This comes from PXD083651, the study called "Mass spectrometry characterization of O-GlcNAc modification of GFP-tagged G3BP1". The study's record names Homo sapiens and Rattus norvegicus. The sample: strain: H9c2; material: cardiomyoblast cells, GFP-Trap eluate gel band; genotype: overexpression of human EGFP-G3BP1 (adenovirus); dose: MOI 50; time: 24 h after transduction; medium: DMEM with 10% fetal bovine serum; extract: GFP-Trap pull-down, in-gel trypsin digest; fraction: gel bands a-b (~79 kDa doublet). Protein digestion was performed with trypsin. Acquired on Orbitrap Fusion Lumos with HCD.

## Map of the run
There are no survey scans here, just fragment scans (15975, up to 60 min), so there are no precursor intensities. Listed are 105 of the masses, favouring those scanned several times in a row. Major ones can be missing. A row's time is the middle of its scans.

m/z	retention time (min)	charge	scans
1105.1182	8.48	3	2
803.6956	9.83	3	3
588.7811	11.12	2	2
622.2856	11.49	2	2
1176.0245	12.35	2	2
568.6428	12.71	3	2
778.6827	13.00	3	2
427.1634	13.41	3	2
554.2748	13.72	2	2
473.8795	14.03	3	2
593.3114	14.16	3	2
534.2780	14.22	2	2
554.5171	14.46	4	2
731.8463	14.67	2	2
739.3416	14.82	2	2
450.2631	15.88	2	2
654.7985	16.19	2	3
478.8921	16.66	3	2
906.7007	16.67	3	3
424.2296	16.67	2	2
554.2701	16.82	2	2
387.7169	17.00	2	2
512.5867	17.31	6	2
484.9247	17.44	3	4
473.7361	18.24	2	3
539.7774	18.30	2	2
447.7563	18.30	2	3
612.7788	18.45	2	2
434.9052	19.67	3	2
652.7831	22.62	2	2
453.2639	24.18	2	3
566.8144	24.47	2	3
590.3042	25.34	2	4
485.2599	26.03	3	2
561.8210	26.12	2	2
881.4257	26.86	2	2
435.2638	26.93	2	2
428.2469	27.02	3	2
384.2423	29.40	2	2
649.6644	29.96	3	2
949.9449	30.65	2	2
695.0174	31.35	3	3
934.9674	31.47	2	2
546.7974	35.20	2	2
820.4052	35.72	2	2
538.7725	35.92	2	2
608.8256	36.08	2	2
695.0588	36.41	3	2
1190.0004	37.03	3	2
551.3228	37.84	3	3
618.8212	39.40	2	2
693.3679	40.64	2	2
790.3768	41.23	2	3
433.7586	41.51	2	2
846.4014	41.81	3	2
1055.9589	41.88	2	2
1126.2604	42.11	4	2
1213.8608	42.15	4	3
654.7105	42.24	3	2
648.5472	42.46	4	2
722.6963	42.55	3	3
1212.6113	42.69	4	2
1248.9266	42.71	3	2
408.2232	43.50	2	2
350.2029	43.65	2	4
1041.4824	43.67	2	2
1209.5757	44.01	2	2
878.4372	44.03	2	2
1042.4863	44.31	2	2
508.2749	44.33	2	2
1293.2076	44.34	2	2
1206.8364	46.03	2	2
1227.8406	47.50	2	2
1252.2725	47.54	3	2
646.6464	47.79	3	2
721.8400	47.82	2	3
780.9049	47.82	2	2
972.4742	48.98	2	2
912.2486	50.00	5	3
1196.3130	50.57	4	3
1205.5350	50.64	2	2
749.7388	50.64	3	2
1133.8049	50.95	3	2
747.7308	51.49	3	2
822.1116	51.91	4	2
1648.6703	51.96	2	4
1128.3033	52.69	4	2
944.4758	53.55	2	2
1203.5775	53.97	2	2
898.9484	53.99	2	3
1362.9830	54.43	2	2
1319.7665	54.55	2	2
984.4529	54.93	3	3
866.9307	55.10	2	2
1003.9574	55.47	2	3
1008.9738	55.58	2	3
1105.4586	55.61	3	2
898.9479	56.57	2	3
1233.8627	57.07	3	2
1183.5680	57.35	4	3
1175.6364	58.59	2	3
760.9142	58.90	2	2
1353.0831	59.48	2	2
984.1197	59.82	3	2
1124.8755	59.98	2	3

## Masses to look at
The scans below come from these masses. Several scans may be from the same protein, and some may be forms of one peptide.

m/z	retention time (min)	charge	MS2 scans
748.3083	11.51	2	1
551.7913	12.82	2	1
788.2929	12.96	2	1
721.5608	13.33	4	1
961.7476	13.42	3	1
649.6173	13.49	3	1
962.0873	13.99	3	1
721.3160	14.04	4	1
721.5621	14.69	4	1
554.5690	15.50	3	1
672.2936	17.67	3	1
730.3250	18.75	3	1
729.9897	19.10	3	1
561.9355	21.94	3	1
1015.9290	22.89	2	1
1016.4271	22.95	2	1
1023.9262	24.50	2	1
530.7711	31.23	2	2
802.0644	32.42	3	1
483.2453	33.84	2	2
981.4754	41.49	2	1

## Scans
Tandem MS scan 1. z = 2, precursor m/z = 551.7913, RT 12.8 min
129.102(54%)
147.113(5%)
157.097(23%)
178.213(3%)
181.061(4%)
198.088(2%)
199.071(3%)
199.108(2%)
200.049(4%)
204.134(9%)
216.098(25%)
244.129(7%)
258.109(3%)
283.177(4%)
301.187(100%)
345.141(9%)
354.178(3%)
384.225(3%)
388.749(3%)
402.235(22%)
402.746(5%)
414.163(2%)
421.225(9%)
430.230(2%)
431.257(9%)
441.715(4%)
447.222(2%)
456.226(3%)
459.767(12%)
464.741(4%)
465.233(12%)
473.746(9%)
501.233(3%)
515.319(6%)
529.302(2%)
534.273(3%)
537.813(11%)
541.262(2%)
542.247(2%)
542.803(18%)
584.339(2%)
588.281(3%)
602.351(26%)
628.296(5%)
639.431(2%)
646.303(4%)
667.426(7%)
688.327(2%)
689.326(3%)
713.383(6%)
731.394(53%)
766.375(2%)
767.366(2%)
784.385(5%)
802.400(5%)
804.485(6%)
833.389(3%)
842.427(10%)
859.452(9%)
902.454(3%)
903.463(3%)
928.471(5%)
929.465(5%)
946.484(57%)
Ion assignments: [(129.102, "a2"), (147.113, "y1"), (157.097, "b2"), (198.088, "int SQ-H2O"), (199.108, "int TP"), (204.134, "y2"), (216.098, "int SQ"), (244.129, "b3"), (258.109, "int QE"), (283.177, "y3-H2O"), (301.187, "y3"), (345.141, "int SQE"), (354.178, "b4-H2O"), (384.225, "y4-H2O"), (402.235, "y4"), (421.225, "y8-H2O++"), (430.230, "y8++"), (464.741, "y9-H2O++"), (465.233, "y9-NH3++"), (473.746, "y9++"), (501.233, "b5"), (515.319, "y5"), (584.339, "y6-H2O"), (602.351, "y6"), (713.383, "y7-H2O"), (731.394, "y7"), (784.385, "b8-H2O"), (802.400, "b8"), (842.427, "y8-NH3"), (859.452, "y8"), (928.471, "y9-H2O"), (929.465, "y9-NH3"), (946.484, "y9")]
Interpretation: GVSQESLTPGK - 99%
Protein: a variant or close relative of Nexilin (Nexn, Q9Z2J4, Rattus norvegicus)

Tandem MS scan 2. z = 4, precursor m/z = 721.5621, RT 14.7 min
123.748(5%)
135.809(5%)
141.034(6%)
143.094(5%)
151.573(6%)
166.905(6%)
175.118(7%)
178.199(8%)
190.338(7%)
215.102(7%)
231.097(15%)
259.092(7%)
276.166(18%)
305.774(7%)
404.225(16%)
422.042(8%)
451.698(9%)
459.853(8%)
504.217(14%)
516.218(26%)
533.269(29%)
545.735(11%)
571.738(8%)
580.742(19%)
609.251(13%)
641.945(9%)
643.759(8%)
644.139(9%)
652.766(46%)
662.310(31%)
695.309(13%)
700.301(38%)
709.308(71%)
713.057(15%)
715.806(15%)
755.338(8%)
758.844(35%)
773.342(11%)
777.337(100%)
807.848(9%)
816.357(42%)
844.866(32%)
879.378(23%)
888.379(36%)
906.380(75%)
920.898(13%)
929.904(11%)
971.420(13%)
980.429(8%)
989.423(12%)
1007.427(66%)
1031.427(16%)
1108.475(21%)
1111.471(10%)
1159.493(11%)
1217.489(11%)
Ion assignments: [(175.118, "y1"), (215.102, "int VN[Deamidated]"), (231.097, "int TE"), (259.092, "int EE"), (276.166, "y2"), (404.225, "y3"), (451.698, "b7++"), (504.217, "y8++"), (516.218, "b8++"), (533.269, "y4"), (545.735, "y9-H2O++"), (571.738, "b9-H2O++"), (580.742, "b9++"), (609.251, "b10++"), (643.759, "b11-H2O++"), (652.766, "b11++"), (662.310, "y5"), (700.301, "b12-H2O++"), (709.308, "b12++"), (755.338, "b6-H2O"), (758.844, "b13++"), (773.342, "b6"), (777.337, "y6"), (807.848, "b14-NH3++"), (816.357, "b14++"), (844.866, "b15++"), (879.378, "b16-H2O++"), (888.379, "b16++"), (906.380, "y7"), (929.904, "b17-H2O++"), (980.429, "b18-H2O++"), (989.423, "b18++"), (1007.427, "y8"), (1031.427, "b8"), (1108.475, "y9"), (1111.471, "b20++"), (1217.489, "b10")]
Interpretation: KREDDEEEEGSIVN[Deamidated]GSTTEDEEQTR - 98%
Protein: Nexilin (Nexn, Q9Z2J4, Rattus norvegicus)

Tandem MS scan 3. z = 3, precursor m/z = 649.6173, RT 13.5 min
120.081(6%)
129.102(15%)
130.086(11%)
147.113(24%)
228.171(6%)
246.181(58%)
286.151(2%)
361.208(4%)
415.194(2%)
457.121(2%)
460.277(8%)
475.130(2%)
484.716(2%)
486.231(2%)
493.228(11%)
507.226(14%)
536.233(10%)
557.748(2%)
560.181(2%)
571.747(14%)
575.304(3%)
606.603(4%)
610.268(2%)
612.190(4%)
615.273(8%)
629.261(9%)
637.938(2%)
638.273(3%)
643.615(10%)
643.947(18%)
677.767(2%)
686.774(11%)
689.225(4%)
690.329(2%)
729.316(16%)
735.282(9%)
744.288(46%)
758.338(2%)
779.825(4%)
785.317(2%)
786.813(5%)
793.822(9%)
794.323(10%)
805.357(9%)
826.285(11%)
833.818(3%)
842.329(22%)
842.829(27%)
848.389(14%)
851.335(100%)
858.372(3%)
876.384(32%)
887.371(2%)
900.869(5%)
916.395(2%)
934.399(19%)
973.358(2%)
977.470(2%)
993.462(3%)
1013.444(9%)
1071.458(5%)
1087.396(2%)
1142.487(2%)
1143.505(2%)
Ion assignments: [(120.081, "F immonium"), (129.102, "y1-H2O"), (130.086, "y1-NH3"), (147.113, "y1"), (228.171, "y2-H2O"), (246.181, "y2"), (286.151, "b2"), (361.208, "y3"), (415.194, "b3"), (460.277, "y4"), (475.130, "int EDDD"), (486.231, "b4"), (507.226, "b8++"), (536.233, "y9++"), (571.747, "b9++"), (575.304, "y5"), (606.603, "y15+++"), (615.273, "b5"), (629.261, "b10++"), (643.615, "prec-H2O+++"), (643.947, "prec-NH3+++"), (677.767, "b11-H2O++"), (686.774, "b11++"), (690.329, "y6"), (729.316, "b6"), (735.282, "b12-H2O++"), (744.288, "b12++"), (793.822, "b13++"), (794.323, "b13++ 13C"), (805.357, "y7"), (842.329, "b14-H2O++"), (842.829, "b14-NH3++"), (848.389, "a7"), (851.335, "b14++"), (858.372, "b7-H2O"), (876.384, "b7"), (900.869, "b15++"), (916.395, "y8-H2O"), (934.399, "y8"), (1013.444, "b8"), (1071.458, "y9"), (1142.487, "b9")]
Interpretation: EREAENFHEDDDVDVK - 99%
Protein: Nexilin (Nexn, Q9Z2J4, Rattus norvegicus)

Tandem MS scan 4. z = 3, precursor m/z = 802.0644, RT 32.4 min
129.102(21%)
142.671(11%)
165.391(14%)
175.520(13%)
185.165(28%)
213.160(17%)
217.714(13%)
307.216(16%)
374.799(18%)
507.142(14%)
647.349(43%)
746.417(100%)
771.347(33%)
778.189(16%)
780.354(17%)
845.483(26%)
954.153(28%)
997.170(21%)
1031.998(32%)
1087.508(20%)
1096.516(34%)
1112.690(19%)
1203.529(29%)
Ion assignments: [(185.165, "a2"), (213.160, "b2"), (647.349, "y6"), (746.417, "y7"), (771.347, "b15-H2O++"), (780.354, "b15++"), (845.483, "y8"), (1031.998, "y20++"), (1087.508, "y21-H2O++"), (1096.516, "y21++"), (1203.529, "b11")]
Interpretation: LVEGEEGRMDSPSATVVSAVQSR - 90%
Protein: Keratin, type II cytoskeletal 80 (KRT80, Q6KB66, Homo sapiens) (or a close relative), a common contaminant

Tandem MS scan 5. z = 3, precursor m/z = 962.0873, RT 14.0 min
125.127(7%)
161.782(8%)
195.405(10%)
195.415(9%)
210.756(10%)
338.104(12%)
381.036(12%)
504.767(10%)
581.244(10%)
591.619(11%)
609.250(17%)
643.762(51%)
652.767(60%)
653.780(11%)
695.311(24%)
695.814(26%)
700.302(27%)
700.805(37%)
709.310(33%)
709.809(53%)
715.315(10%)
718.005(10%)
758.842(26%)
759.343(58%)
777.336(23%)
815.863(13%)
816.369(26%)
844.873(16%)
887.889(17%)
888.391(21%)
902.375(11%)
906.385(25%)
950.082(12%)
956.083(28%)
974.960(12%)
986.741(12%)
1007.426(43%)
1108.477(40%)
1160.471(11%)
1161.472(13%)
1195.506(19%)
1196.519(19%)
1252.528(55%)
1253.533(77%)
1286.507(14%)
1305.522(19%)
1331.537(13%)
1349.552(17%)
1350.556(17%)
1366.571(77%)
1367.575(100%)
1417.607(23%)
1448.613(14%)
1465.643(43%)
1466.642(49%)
Ion assignments: [(609.250, "b10++"), (643.762, "b11-H2O++"), (652.767, "b11++"), (700.302, "b12-H2O++"), (700.805, "b12-H2O++ 13C"), (709.310, "b12++"), (709.809, "b12++ 13C"), (758.842, "b13++"), (759.343, "b13++ 13C"), (777.336, "y6"), (815.863, "b14++"), (816.369, "b14++ 13C"), (887.889, "b16++"), (888.391, "b16++ 13C"), (906.385, "y7"), (1007.426, "y8"), (1108.477, "y9"), (1160.471, "b9"), (1161.472, "b9 13C"), (1195.506, "y10"), (1196.519, "y10 13C"), (1252.528, "y11"), (1253.533, "y11 13C"), (1286.507, "b11-H2O"), (1349.552, "y12-NH3"), (1350.556, "y12-NH3 13C"), (1366.571, "y12"), (1367.575, "y12 13C"), (1417.607, "b12"), (1448.613, "y13-NH3"), (1465.643, "y13"), (1466.642, "y13 13C")]
Interpretation: KREDDEEEEGSIVNGSTTEDEEQTR isolated at M+2 - 99%
Protein: Nexilin (Nexn, Q9Z2J4, Rattus norvegicus)

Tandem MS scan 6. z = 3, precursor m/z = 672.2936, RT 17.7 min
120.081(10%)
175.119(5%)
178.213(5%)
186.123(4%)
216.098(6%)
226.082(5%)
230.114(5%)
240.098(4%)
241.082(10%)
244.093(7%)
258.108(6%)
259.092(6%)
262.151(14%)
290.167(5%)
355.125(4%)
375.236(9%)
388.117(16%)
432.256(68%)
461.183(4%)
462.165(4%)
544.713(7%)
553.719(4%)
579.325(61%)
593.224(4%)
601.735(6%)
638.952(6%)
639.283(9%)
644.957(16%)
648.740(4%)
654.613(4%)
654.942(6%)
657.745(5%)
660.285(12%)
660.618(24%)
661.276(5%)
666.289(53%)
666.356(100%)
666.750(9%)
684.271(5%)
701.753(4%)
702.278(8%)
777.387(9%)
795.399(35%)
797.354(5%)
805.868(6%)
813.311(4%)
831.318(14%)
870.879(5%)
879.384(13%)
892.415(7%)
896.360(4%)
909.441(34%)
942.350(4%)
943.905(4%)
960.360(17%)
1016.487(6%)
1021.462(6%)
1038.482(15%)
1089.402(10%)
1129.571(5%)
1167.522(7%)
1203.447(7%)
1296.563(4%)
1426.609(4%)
Ion assignments: [(120.081, "F immonium"), (175.119, "y1"), (186.123, "int GK"), (216.098, "int EN-CO"), (226.082, "int EN-H2O"), (230.114, "a2"), (240.098, "b2-H2O"), (241.082, "b2-NH3"), (244.093, "int EN"), (258.108, "b2"), (259.092, "int EE"), (262.151, "y2"), (290.167, "y5++"), (375.236, "y3"), (388.117, "b3-NH3"), (432.256, "y4"), (462.165, "b4"), (544.713, "b9-H2O++"), (553.719, "b9++"), (579.325, "y5"), (601.735, "b10-H2O++"), (666.289, "prec-H2O+++"), (666.356, "y6"), (666.750, "b11-NH3++"), (702.278, "b6-NH3"), (777.387, "y7-H2O"), (795.399, "y7"), (797.354, "y14-NH3++"), (805.868, "y14++"), (831.318, "b7-NH3"), (870.879, "y15-NH3++"), (879.384, "y15++"), (892.415, "y8-NH3"), (909.441, "y8"), (943.905, "y16++"), (960.360, "b8-NH3"), (1021.462, "y9-NH3"), (1038.482, "y9"), (1089.402, "b9-NH3"), (1167.522, "y10"), (1203.447, "b10-NH3"), (1296.563, "y11")]
Interpretation: QEM[Oxidation]GKEEEENESFGLSR - 99%
Protein: Nexilin (Nexn, Q9Z2J4, Rattus norvegicus)

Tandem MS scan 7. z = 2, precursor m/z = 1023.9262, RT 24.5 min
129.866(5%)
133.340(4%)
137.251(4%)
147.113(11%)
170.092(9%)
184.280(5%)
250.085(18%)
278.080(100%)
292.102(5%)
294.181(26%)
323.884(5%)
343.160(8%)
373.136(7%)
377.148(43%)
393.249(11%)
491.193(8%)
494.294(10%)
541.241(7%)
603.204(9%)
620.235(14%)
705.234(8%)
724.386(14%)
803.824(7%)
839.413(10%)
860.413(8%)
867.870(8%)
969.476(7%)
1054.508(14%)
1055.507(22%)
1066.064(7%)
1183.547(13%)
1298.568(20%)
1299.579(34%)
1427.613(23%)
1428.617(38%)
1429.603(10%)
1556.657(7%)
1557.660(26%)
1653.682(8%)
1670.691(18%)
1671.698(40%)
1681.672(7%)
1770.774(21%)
Ion assignments: [(147.113, "y1"), (250.085, "a2"), (278.080, "b2"), (294.181, "y2"), (343.160, "int VNE"), (373.136, "int NEE"), (377.148, "b3"), (393.249, "y3"), (491.193, "b4"), (494.294, "y4"), (603.204, "b5-NH3"), (620.235, "b5"), (724.386, "y6"), (839.413, "y7"), (1054.508, "y9"), (1183.547, "y10"), (1298.568, "y11"), (1427.613, "y12"), (1428.617, "y12 13C"), (1556.657, "y13"), (1653.682, "y14-NH3"), (1670.691, "y14")]
Interpretation: NM[Dioxidation]VNEEDESQDTETVFK - 85%
Protein: Nexilin (Nexn, Q9Z2J4, Rattus norvegicus)

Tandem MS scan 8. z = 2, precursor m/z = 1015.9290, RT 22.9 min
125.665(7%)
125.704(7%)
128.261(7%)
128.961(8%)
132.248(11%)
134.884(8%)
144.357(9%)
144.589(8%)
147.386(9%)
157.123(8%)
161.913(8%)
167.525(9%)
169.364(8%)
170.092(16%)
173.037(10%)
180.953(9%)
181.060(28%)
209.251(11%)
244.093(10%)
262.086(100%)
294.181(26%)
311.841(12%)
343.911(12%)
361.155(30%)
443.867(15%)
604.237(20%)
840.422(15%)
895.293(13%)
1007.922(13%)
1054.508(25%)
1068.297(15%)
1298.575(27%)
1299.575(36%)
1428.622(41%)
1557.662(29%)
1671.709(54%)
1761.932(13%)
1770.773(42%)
Relative to scan 7, the neutral mass is about 15.99 Da lighter. Recurring here: that scan's y2, y9 and y11. Moved by the same mass: scan 7's b2 to 262.086, b3 to 361.155, b5 to 604.237.
Ion assignments: [(262.086, "b2"), (294.181, "y2"), (361.155, "b3"), (604.237, "b5"), (1054.508, "y9"), (1298.575, "y11"), (1299.575, "y11 13C")]
Interpretation: NM[Oxidation]VNEEDESQDTETVFK - 90%
Protein: Nexilin (Nexn, Q9Z2J4, Rattus norvegicus)

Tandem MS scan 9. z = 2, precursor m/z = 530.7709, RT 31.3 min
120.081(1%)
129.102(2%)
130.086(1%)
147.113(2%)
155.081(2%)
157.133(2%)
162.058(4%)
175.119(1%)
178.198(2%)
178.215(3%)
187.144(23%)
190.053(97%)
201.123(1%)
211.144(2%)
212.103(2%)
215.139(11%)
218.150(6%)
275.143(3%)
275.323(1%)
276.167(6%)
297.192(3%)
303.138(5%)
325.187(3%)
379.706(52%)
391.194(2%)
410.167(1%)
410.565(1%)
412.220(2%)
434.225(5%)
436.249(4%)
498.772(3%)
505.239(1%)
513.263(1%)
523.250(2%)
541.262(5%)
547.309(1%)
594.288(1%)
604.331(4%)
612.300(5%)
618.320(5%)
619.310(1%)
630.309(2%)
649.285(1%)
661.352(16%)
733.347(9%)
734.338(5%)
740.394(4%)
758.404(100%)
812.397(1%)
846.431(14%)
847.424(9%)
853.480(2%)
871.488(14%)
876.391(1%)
Ion assignments: no ion series assigned
Interpretation: no reliable match

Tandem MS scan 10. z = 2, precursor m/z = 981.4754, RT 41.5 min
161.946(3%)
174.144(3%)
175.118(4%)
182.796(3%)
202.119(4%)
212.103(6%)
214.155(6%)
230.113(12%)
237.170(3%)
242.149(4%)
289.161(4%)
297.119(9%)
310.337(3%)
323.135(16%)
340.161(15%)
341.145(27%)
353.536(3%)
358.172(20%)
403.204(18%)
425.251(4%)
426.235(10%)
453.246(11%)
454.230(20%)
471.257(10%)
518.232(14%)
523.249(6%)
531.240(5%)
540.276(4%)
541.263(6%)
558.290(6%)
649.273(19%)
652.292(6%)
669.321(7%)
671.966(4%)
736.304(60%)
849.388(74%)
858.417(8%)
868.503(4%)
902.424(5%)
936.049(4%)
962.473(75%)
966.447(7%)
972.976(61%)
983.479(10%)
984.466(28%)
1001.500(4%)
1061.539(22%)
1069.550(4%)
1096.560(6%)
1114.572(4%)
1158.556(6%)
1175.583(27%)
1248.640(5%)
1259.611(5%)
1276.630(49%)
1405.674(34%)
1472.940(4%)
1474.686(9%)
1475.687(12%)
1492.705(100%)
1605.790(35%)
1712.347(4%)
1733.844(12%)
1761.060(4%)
Ion assignments: [(175.118, "y1"), (289.161, "y2"), (403.204, "y3"), (518.232, "y4"), (649.273, "y5"), (736.304, "y6"), (849.388, "y7"), (962.473, "y8"), (1061.539, "y9"), (1158.556, "y10-NH3"), (1175.583, "y10"), (1259.611, "y11-NH3"), (1276.630, "y11"), (1474.686, "y13-H2O"), (1475.687, "y13-NH3"), (1492.705, "y13")]
Interpretation: QQNVTDTNVILSMDNNR - 99%
Protein: Keratin, type II cytoskeletal 2 epidermal (Krt2, Q6IG02, Rattus norvegicus) (or a close relative), a common contaminant

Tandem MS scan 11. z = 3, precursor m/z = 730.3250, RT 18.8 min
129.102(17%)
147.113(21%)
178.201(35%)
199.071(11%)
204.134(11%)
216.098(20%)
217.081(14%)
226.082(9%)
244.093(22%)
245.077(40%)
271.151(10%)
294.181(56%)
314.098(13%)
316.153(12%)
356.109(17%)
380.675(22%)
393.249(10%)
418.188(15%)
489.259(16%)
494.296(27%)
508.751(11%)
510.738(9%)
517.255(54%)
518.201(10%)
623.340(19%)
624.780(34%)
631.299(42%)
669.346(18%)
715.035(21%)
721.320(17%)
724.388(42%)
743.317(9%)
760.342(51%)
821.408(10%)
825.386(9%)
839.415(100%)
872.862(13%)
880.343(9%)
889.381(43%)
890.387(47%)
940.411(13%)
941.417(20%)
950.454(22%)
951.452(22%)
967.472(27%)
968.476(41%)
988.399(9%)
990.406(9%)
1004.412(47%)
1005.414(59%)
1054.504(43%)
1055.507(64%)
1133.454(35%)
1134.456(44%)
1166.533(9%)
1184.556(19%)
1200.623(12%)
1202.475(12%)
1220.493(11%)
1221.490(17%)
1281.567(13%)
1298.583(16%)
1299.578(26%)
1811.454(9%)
Ion assignments: [(129.102, "y1-H2O"), (147.113, "y1"), (199.071, "int ES-H2O"), (216.098, "int SQ"), (217.081, "int ES"), (226.082, "int NE-H2O"), (244.093, "int NE"), (245.077, "int ED"), (271.151, "b2"), (294.181, "y2"), (316.153, "b5++"), (380.675, "b6++"), (393.249, "y3"), (418.188, "b3"), (489.259, "a4"), (494.296, "y4"), (517.255, "b4"), (623.340, "y5"), (631.299, "b5"), (724.388, "y6"), (743.317, "b6-NH3"), (760.342, "b6"), (821.408, "y7-H2O"), (825.386, "b7-CH4SO"), (839.415, "y7"), (889.381, "b7"), (890.387, "b7 13C"), (940.411, "b8-CH4SO"), (941.417, "b8-CH4SO 13C"), (950.454, "y8-NH3"), (951.452, "y8-NH3 13C"), (967.472, "y8"), (968.476, "y8 13C"), (1004.412, "b8"), (1005.414, "b8 13C"), (1054.504, "y9"), (1055.507, "y9 13C"), (1133.454, "b9"), (1134.456, "b9 13C"), (1202.475, "b10-H2O"), (1220.493, "b10"), (1221.490, "b10 13C"), (1298.583, "y11"), (1299.578, "y11 13C")]
Interpretation: RNM[Oxidation]VNEEDESQDTETVFK isolated at M+2 - 99%
Protein: Nexilin (Nexn, Q9Z2J4, Rattus norvegicus)

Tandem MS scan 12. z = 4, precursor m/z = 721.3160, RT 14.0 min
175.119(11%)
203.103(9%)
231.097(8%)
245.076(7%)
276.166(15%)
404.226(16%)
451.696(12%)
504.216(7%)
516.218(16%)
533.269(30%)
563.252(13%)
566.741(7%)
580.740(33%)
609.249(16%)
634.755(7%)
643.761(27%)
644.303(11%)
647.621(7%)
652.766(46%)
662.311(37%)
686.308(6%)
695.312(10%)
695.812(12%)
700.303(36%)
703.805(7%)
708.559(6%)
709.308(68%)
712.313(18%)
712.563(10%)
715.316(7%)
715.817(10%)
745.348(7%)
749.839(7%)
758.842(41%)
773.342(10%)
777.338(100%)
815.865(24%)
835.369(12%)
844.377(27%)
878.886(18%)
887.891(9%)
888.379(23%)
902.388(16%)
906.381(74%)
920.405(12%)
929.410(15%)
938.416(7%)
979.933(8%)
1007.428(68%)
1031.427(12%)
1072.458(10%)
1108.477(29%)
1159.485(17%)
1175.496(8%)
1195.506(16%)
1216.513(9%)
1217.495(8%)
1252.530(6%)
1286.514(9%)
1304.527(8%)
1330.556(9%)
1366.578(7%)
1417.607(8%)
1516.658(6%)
Relative to scan 2, the neutral mass is about 0.98 Da lighter. The peaks in common include that scan's y3, y4, y5, y6, y7, y8, y8++ and y9. Moved by the same mass, divided by the ion's charge: that scan's b14++ to 815.865, b15++ to 844.377, b16++ to 887.891.
Ion assignments: [(175.119, "y1"), (203.103, "int TT"), (231.097, "int TE"), (245.076, "int ED"), (276.166, "y2"), (404.226, "y3"), (451.696, "b7++"), (504.216, "y8++"), (516.218, "b8++"), (533.269, "y4"), (563.252, "b15+++"), (580.740, "b9++"), (609.249, "b10++"), (643.761, "b11-H2O++"), (644.303, "b5"), (652.766, "b11++"), (662.311, "y5"), (700.303, "b12-H2O++"), (709.308, "b12++"), (745.348, "a6"), (749.839, "b13-H2O++"), (758.842, "b13++"), (773.342, "b6"), (777.338, "y6"), (815.865, "b14++"), (835.369, "b15-H2O++"), (844.377, "b15++"), (878.886, "b16-H2O++"), (887.891, "b16++"), (902.388, "b7"), (906.381, "y7"), (929.410, "b17-H2O++"), (938.416, "b17++"), (979.933, "b18-H2O++"), (1007.428, "y8"), (1031.427, "b8"), (1108.477, "y9"), (1175.496, "b21++"), (1195.506, "y10"), (1217.495, "b10"), (1252.530, "y11"), (1286.514, "b11-H2O"), (1304.527, "b11"), (1366.578, "y12"), (1417.607, "b12")]
Interpretation: KREDDEEEEGSIVNGSTTEDEEQTR - 99%
Protein: Nexilin (Nexn, Q9Z2J4, Rattus norvegicus)

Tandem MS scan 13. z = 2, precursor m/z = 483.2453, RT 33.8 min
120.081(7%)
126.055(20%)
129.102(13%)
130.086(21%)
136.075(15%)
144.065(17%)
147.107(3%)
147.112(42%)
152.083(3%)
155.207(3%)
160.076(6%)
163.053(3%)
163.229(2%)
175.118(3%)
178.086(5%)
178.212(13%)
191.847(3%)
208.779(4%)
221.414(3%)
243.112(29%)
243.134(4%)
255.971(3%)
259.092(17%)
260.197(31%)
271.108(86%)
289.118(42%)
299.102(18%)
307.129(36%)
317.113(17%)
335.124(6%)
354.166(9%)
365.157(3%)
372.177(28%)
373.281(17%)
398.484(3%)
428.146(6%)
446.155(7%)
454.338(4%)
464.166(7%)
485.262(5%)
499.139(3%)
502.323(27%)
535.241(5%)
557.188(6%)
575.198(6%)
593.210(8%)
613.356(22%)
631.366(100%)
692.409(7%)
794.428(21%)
Ion assignments: [(129.102, "y1-H2O"), (130.086, "y1-NH3"), (136.075, "Y immonium"), (144.065, "a1"), (147.112, "y1"), (243.134, "int EL"), (259.092, "int EE"), (260.197, "y2"), (307.129, "a2"), (317.113, "b2-H2O"), (335.124, "b2"), (354.166, "int EEL-H2O"), (372.177, "int EEL"), (373.281, "y3"), (446.155, "b3-H2O"), (464.166, "b3"), (485.262, "int EELI"), (502.323, "y4"), (535.241, "int YEEL"), (575.198, "b4-H2O"), (593.210, "b4"), (613.356, "y5-H2O"), (631.366, "y5"), (794.428, "y6")]
Interpretation: [Acetyl]-EYEELIK - 85%
Protein: Nexilin (Nexn, Q9Z2J4, Rattus norvegicus)

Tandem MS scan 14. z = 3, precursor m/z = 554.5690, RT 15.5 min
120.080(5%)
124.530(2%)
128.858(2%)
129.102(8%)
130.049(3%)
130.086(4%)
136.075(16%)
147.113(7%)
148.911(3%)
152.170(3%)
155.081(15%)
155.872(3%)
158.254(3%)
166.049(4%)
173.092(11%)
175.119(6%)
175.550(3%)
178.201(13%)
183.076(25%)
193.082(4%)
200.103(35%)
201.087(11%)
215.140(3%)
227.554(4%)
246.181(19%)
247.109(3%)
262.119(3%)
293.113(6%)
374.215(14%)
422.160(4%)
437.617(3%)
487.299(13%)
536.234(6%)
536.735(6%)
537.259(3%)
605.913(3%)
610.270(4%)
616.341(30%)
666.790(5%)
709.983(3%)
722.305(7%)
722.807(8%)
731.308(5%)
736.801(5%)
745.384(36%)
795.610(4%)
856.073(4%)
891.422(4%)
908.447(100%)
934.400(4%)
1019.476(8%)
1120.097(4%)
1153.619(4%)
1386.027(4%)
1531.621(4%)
Against scan 3, this peptide measures about 285.14 Da lighter. Shared peaks include scan 3's y1, y2, y8 and y9++. Moved by the same mass: scan 3's b4 to 201.087 (b2 here).
Ion assignments: [(120.080, "F immonium"), (129.102, "y1-H2O"), (130.086, "y1-NH3"), (147.113, "y1"), (173.092, "a2"), (183.076, "b2-H2O"), (201.087, "b2"), (246.181, "y2"), (536.234, "y9++"), (536.735, "y9++ 13C"), (666.790, "y11++"), (722.305, "y12-H2O++"), (722.807, "y12-H2O++ 13C"), (731.308, "y12++"), (934.400, "y8")]
Interpretation: EAENFHEDDDVDVK - 90%
Protein: Nexilin (Nexn, Q9Z2J4, Rattus norvegicus)

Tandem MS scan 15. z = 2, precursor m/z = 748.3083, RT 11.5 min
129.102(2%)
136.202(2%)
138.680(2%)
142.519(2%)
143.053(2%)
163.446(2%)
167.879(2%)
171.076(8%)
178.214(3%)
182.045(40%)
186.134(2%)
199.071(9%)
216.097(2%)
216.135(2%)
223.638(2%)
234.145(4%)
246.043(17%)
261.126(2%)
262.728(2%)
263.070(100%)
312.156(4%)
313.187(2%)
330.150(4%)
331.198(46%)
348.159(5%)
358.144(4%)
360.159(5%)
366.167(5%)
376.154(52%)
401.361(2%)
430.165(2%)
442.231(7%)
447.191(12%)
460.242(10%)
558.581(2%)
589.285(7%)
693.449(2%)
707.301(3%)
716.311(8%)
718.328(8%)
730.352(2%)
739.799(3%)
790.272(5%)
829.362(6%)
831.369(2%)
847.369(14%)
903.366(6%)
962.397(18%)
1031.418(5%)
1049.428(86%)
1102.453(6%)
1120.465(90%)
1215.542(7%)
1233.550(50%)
Ion assignments: [(129.102, "y1-H2O"), (199.071, "b2-CH4SO"), (216.135, "y2-H2O"), (234.145, "y2"), (261.126, "int M[Oxidation]L"), (263.070, "b2"), (312.156, "b3-CH4SO"), (313.187, "y3-H2O"), (331.198, "y3"), (348.159, "a3"), (358.144, "b3-H2O"), (376.154, "b3"), (442.231, "y4-H2O"), (447.191, "b4"), (460.242, "y4"), (589.285, "y5"), (716.311, "prec-CH4SO++"), (718.328, "y6"), (739.799, "prec-NH3++"), (829.362, "y7-H2O"), (847.369, "y7"), (962.397, "y8"), (1031.418, "y9-H2O"), (1049.428, "y9"), (1102.453, "y10-H2O"), (1120.465, "y10"), (1215.542, "y11-H2O"), (1233.550, "y11")]
Interpretation: DM[Oxidation]LASDEEEEPSK - 99%
Protein: Nexilin (Nexn, Q9Z2J4, Rattus norvegicus)

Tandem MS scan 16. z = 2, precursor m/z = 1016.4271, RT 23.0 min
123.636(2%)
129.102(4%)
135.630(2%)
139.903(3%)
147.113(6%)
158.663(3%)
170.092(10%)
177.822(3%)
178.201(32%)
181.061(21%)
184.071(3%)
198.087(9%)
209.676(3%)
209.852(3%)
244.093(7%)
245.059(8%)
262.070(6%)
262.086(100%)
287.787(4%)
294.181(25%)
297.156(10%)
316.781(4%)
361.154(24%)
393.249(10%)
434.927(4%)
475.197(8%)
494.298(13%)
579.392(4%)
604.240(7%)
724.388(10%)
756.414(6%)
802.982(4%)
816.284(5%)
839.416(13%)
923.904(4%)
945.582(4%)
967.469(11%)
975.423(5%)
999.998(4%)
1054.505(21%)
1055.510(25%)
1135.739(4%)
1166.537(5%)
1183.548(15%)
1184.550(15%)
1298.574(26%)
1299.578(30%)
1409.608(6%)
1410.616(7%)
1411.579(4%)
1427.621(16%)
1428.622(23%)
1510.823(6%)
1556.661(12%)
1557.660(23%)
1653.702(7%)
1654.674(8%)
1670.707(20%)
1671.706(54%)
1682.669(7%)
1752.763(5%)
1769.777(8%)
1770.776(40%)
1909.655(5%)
Ion assignments: [(129.102, "y1-H2O"), (147.113, "y1"), (198.087, "b2-CH4SO"), (244.093, "int NE"), (245.059, "b2-NH3"), (262.086, "b2"), (294.181, "y2"), (297.156, "b3-CH4SO"), (361.154, "b3"), (393.249, "y3"), (475.197, "b4"), (494.298, "y4"), (604.240, "b5"), (724.388, "y6"), (839.416, "y7"), (967.469, "y8"), (1054.505, "y9"), (1055.510, "y9 13C"), (1183.548, "y10"), (1184.550, "y10 13C"), (1298.574, "y11"), (1299.578, "y11 13C"), (1409.608, "y12-H2O"), (1410.616, "y12-H2O 13C"), (1427.621, "y12"), (1428.622, "y12 13C"), (1556.661, "y13"), (1557.660, "y13 13C"), (1670.707, "y14"), (1671.706, "y14 13C"), (1769.777, "y15"), (1770.776, "y15 13C")]
Interpretation: NM[Oxidation]VNEEDESQDTETVFK isolated at M+1 - 99%
Protein: Nexilin (Nexn, Q9Z2J4, Rattus norvegicus)

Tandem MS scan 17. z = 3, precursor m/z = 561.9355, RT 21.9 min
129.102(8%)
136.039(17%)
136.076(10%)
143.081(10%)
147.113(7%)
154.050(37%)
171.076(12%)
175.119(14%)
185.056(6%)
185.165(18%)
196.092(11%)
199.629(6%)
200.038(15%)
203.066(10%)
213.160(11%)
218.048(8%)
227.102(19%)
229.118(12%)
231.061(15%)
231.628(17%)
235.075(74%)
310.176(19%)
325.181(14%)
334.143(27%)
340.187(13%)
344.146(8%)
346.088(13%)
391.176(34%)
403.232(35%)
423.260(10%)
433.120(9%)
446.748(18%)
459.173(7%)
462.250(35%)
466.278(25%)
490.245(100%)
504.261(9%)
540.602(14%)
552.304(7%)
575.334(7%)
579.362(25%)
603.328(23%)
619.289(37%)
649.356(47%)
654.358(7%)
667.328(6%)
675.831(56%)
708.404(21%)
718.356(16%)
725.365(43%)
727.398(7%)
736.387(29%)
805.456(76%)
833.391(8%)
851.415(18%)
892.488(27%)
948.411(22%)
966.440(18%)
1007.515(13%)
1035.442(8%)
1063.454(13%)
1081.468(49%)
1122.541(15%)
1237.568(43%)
Ion assignments: [(129.102, "y1-H2O"), (136.076, "Y immonium"), (147.113, "y1"), (196.092, "b3++"), (310.176, "y2"), (325.181, "y5++"), (334.143, "int SM[Oxidation]V"), (340.187, "int PEI"), (344.146, "int LDD"), (346.088, "int DDD"), (391.176, "b3"), (423.260, "y3"), (433.120, "int DDDS"), (459.173, "int LDDD"), (462.250, "a4"), (490.245, "b4"), (540.602, "prec-CH4SO+++"), (552.304, "y4"), (575.334, "a5"), (603.328, "b5"), (649.356, "y5"), (654.358, "b6-CH4SO"), (718.356, "b6"), (736.387, "y6"), (851.415, "y7"), (948.411, "b8"), (966.440, "y8"), (1035.442, "b9"), (1063.454, "y9-H2O"), (1081.468, "y9")]
Interpretation: RSM[Oxidation]VLDDDSPEIYK - 99%
Protein: Nexilin (Nexn, Q9Z2J4, Rattus norvegicus)

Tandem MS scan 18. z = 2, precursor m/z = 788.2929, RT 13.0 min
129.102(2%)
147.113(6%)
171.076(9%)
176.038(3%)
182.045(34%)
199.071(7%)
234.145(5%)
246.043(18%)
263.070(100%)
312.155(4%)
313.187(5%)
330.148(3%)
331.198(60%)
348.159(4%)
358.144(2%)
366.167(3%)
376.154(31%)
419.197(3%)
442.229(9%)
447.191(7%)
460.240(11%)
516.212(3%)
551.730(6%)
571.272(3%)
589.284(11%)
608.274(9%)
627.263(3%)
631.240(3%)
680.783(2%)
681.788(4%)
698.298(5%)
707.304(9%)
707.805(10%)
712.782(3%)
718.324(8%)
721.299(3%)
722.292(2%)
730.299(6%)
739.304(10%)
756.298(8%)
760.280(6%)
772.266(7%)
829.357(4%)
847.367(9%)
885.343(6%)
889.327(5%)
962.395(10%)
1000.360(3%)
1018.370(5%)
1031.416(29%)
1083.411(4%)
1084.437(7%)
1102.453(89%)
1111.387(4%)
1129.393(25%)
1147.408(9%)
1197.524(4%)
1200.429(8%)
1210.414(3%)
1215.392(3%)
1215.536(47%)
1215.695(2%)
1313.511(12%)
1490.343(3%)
Against scan 15, the neutral mass is about 79.97 Da heavier. Shared peaks include that scan's b4, y2, y3, y4, y5, y6, y7 and y8. Shifted by that mass: that scan's y9 to 1129.393, y10 to 1200.429, y11 to 1313.511.
Ion assignments: [(129.102, "y1-H2O"), (147.113, "y1"), (199.071, "b2-CH4SO"), (234.145, "y2"), (263.070, "b2"), (312.155, "b3-CH4SO"), (313.187, "y3-H2O"), (331.198, "y3"), (348.159, "a3"), (358.144, "b3-H2O"), (376.154, "b3"), (419.197, "a4"), (442.229, "y4-H2O"), (447.191, "b4"), (460.240, "y4"), (516.212, "b5-H3PO4"), (551.730, "y10-H3PO4++"), (571.272, "y5-H2O"), (589.284, "y5"), (608.274, "y11-H3PO4++"), (631.240, "b6-H3PO4"), (681.788, "y12-H3PO4++"), (718.324, "y6"), (739.304, "prec-H3PO4++"), (756.298, "prec-CH4SO++"), (760.280, "b7-H3PO4"), (829.357, "y7-H2O"), (847.367, "y7"), (889.327, "b8-H3PO4"), (962.395, "y8"), (1018.370, "b9-H3PO4"), (1031.416, "y9-H3PO4"), (1102.453, "y10-H3PO4"), (1111.387, "y9-H2O"), (1129.393, "y9"), (1147.408, "b10-H3PO4"), (1200.429, "y10"), (1215.536, "y11-H3PO4"), (1313.511, "y11")]
Interpretation: DM[Oxidation]LAS[Phospho]DEEEEPSK - 99%
Protein: Nexilin (Nexn, Q9Z2J4, Rattus norvegicus)

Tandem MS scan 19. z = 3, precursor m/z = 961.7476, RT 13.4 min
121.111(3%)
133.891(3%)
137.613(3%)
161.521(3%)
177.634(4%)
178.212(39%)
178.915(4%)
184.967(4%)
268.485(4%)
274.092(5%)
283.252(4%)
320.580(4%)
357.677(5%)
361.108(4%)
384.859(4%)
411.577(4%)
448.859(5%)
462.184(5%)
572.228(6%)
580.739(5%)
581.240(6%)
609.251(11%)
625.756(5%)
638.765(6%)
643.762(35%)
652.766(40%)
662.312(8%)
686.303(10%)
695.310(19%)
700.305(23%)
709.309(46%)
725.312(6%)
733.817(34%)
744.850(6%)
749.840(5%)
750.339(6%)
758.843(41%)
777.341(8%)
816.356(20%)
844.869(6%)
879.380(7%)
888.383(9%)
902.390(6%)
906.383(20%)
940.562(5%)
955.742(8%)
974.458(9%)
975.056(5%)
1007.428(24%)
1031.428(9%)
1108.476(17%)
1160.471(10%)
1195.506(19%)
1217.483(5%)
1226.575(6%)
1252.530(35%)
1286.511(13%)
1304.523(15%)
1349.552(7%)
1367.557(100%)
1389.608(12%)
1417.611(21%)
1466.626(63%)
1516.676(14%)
Same neutral mass as scan 2, at another charge. Shared peaks include scan 2's b14++, b15++, b16++, y5, y6, y7, y8 and y9.
Ion assignments: [(572.228, "b9-NH3++"), (580.739, "b9++"), (581.240, "b9++ 13C"), (609.251, "b10++"), (643.762, "b11-H2O++"), (652.766, "b11++"), (662.312, "y5"), (700.305, "b12-H2O++"), (709.309, "b12++"), (733.817, "y13++"), (749.840, "b13-H2O++"), (750.339, "b13-H2O++ 13C"), (758.843, "b13++"), (777.341, "y6"), (816.356, "b14++"), (844.869, "b15++"), (879.380, "b16-H2O++"), (888.383, "b16++"), (902.390, "b7"), (906.383, "y7"), (955.742, "prec-H2O+++"), (1007.428, "y8"), (1031.428, "b8"), (1108.476, "y9"), (1160.471, "b9"), (1195.506, "y10"), (1217.483, "b10"), (1252.530, "y11"), (1286.511, "b11-H2O"), (1304.523, "b11"), (1349.552, "y12-H2O"), (1367.557, "y12"), (1389.608, "a12"), (1417.611, "b12"), (1466.626, "y13"), (1516.676, "b13")]
Interpretation: KREDDEEEEGSIVN[Deamidated]GSTTEDEEQTR - 99%
Protein: Nexilin (Nexn, Q9Z2J4, Rattus norvegicus)

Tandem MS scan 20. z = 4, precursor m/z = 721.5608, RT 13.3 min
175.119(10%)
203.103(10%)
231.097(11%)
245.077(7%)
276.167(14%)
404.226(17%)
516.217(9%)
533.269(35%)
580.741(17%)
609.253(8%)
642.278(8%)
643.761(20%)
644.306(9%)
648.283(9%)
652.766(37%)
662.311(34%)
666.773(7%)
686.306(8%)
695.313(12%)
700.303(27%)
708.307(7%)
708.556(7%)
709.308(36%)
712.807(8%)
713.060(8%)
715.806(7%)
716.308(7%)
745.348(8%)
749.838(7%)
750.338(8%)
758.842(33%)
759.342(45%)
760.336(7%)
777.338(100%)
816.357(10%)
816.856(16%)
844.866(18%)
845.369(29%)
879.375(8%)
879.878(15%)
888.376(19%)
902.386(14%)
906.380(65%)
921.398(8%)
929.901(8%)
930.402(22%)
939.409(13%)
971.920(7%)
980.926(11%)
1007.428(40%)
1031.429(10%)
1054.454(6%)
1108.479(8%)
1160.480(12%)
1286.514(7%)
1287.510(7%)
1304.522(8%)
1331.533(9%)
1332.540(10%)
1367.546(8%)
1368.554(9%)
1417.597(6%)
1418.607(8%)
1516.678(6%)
Same precursor as scan 2. The peaks in common include that scan's y2, y3, y4, y5, y6, y7, y8 and y9.
Ion assignments: [(175.119, "y1"), (203.103, "int TT"), (231.097, "int TE"), (245.077, "int ED"), (276.167, "y2"), (404.226, "y3"), (516.217, "b8++"), (533.269, "y4"), (580.741, "b9++"), (609.253, "b10++"), (643.761, "b11-H2O++"), (644.306, "b5"), (652.766, "b11++"), (662.311, "y5"), (700.303, "b12-H2O++"), (709.308, "b12++"), (749.838, "b13-H2O++"), (750.338, "b13-H2O++ 13C"), (758.842, "b13++"), (759.342, "b13++ 13C"), (777.338, "y6"), (816.357, "b14++"), (816.856, "b14++ 13C"), (844.866, "b15++"), (845.369, "b15++ 13C"), (879.375, "b16-H2O++"), (879.878, "b16-H2O++ 13C"), (888.376, "b16++"), (902.386, "b7"), (906.380, "y7"), (929.901, "b17-H2O++"), (930.402, "b17-NH3++"), (980.926, "b18-NH3++"), (1007.428, "y8"), (1031.429, "b8"), (1108.479, "y9"), (1160.480, "b9"), (1286.514, "b11-H2O"), (1287.510, "b11-NH3"), (1304.522, "b11"), (1367.546, "y12"), (1368.554, "y12 13C"), (1417.597, "b12"), (1418.607, "b12 13C"), (1516.678, "b13")]
Interpretation: KREDDEEEEGSIVN[Deamidated]GSTTEDEEQTR - 99%
Protein: Nexilin (Nexn, Q9Z2J4, Rattus norvegicus)

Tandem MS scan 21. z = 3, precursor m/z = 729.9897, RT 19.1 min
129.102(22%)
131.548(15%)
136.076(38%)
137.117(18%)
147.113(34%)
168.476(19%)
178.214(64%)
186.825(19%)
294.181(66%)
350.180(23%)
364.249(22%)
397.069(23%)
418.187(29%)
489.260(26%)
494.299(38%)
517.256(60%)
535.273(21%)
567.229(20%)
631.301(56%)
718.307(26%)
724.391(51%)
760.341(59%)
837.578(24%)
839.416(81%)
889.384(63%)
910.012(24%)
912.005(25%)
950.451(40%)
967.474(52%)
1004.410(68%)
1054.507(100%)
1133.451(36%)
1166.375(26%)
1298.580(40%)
Ion assignments: [(129.102, "y1-H2O"), (147.113, "y1"), (294.181, "y2"), (418.187, "b3"), (489.260, "a4"), (494.299, "y4"), (517.256, "b4"), (567.229, "b9++"), (631.301, "b5"), (724.391, "y6"), (760.341, "b6"), (839.416, "y7"), (889.384, "b7"), (950.451, "y8-NH3"), (967.474, "y8"), (1004.410, "b8"), (1054.507, "y9"), (1133.451, "b9"), (1298.580, "y11")]
Interpretation: RNM[Oxidation]VNEEDESQDTETVFK isolated at M+1 - 99%
Protein: Nexilin (Nexn, Q9Z2J4, Rattus norvegicus)

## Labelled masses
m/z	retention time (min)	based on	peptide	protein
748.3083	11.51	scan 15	DM[Oxidation]LASDEEEEPSK	Nexn
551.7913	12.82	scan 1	GVSQESLTPGK	a variant or close relative of Nexn
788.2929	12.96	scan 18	DM[Oxidation]LAS[Phospho]DEEEEPSK	Nexn
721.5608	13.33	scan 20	KREDDEEEEGSIVN[Deamidated]GSTTEDEEQTR	Nexn
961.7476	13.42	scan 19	KREDDEEEEGSIVN[Deamidated]GSTTEDEEQTR	Nexn
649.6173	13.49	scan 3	EREAENFHEDDDVDVK	Nexn
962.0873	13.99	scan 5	KREDDEEEEGSIVNGSTTEDEEQTR isolated at M+2	Nexn
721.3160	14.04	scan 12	KREDDEEEEGSIVNGSTTEDEEQTR	Nexn
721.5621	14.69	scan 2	KREDDEEEEGSIVN[Deamidated]GSTTEDEEQTR	Nexn
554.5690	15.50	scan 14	EAENFHEDDDVDVK	Nexn
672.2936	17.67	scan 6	QEM[Oxidation]GKEEEENESFGLSR	Nexn
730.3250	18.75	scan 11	RNM[Oxidation]VNEEDESQDTETVFK isolated at M+2	Nexn
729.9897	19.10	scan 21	RNM[Oxidation]VNEEDESQDTETVFK isolated at M+1	Nexn
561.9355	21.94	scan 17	RSM[Oxidation]VLDDDSPEIYK	Nexn
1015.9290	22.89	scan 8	NM[Oxidation]VNEEDESQDTETVFK	Nexn
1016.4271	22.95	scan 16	NM[Oxidation]VNEEDESQDTETVFK isolated at M+1	Nexn
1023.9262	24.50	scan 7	NM[Dioxidation]VNEEDESQDTETVFK	Nexn
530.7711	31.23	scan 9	unknown	-
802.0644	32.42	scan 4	LVEGEEGRMDSPSATVVSAVQSR	KRT80 of Homo sapiens (or a close relative), a contaminant
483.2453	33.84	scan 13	[Acetyl]-EYEELIK	Nexn
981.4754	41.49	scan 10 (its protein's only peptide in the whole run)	QQNVTDTNVILSMDNNR	Krt2 of Rattus norvegicus (or a close relative), a contaminant (rests on one peptide)

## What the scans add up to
- Scans 1, 2, 3, 5, 6, 7, 8, 11, 12, 13, 14, 15, 16, 17, 18, 19, 20 and 21: 10 peptides of Nexilin (Nexn, Q9Z2J4, Rattus norvegicus) or of its close relatives.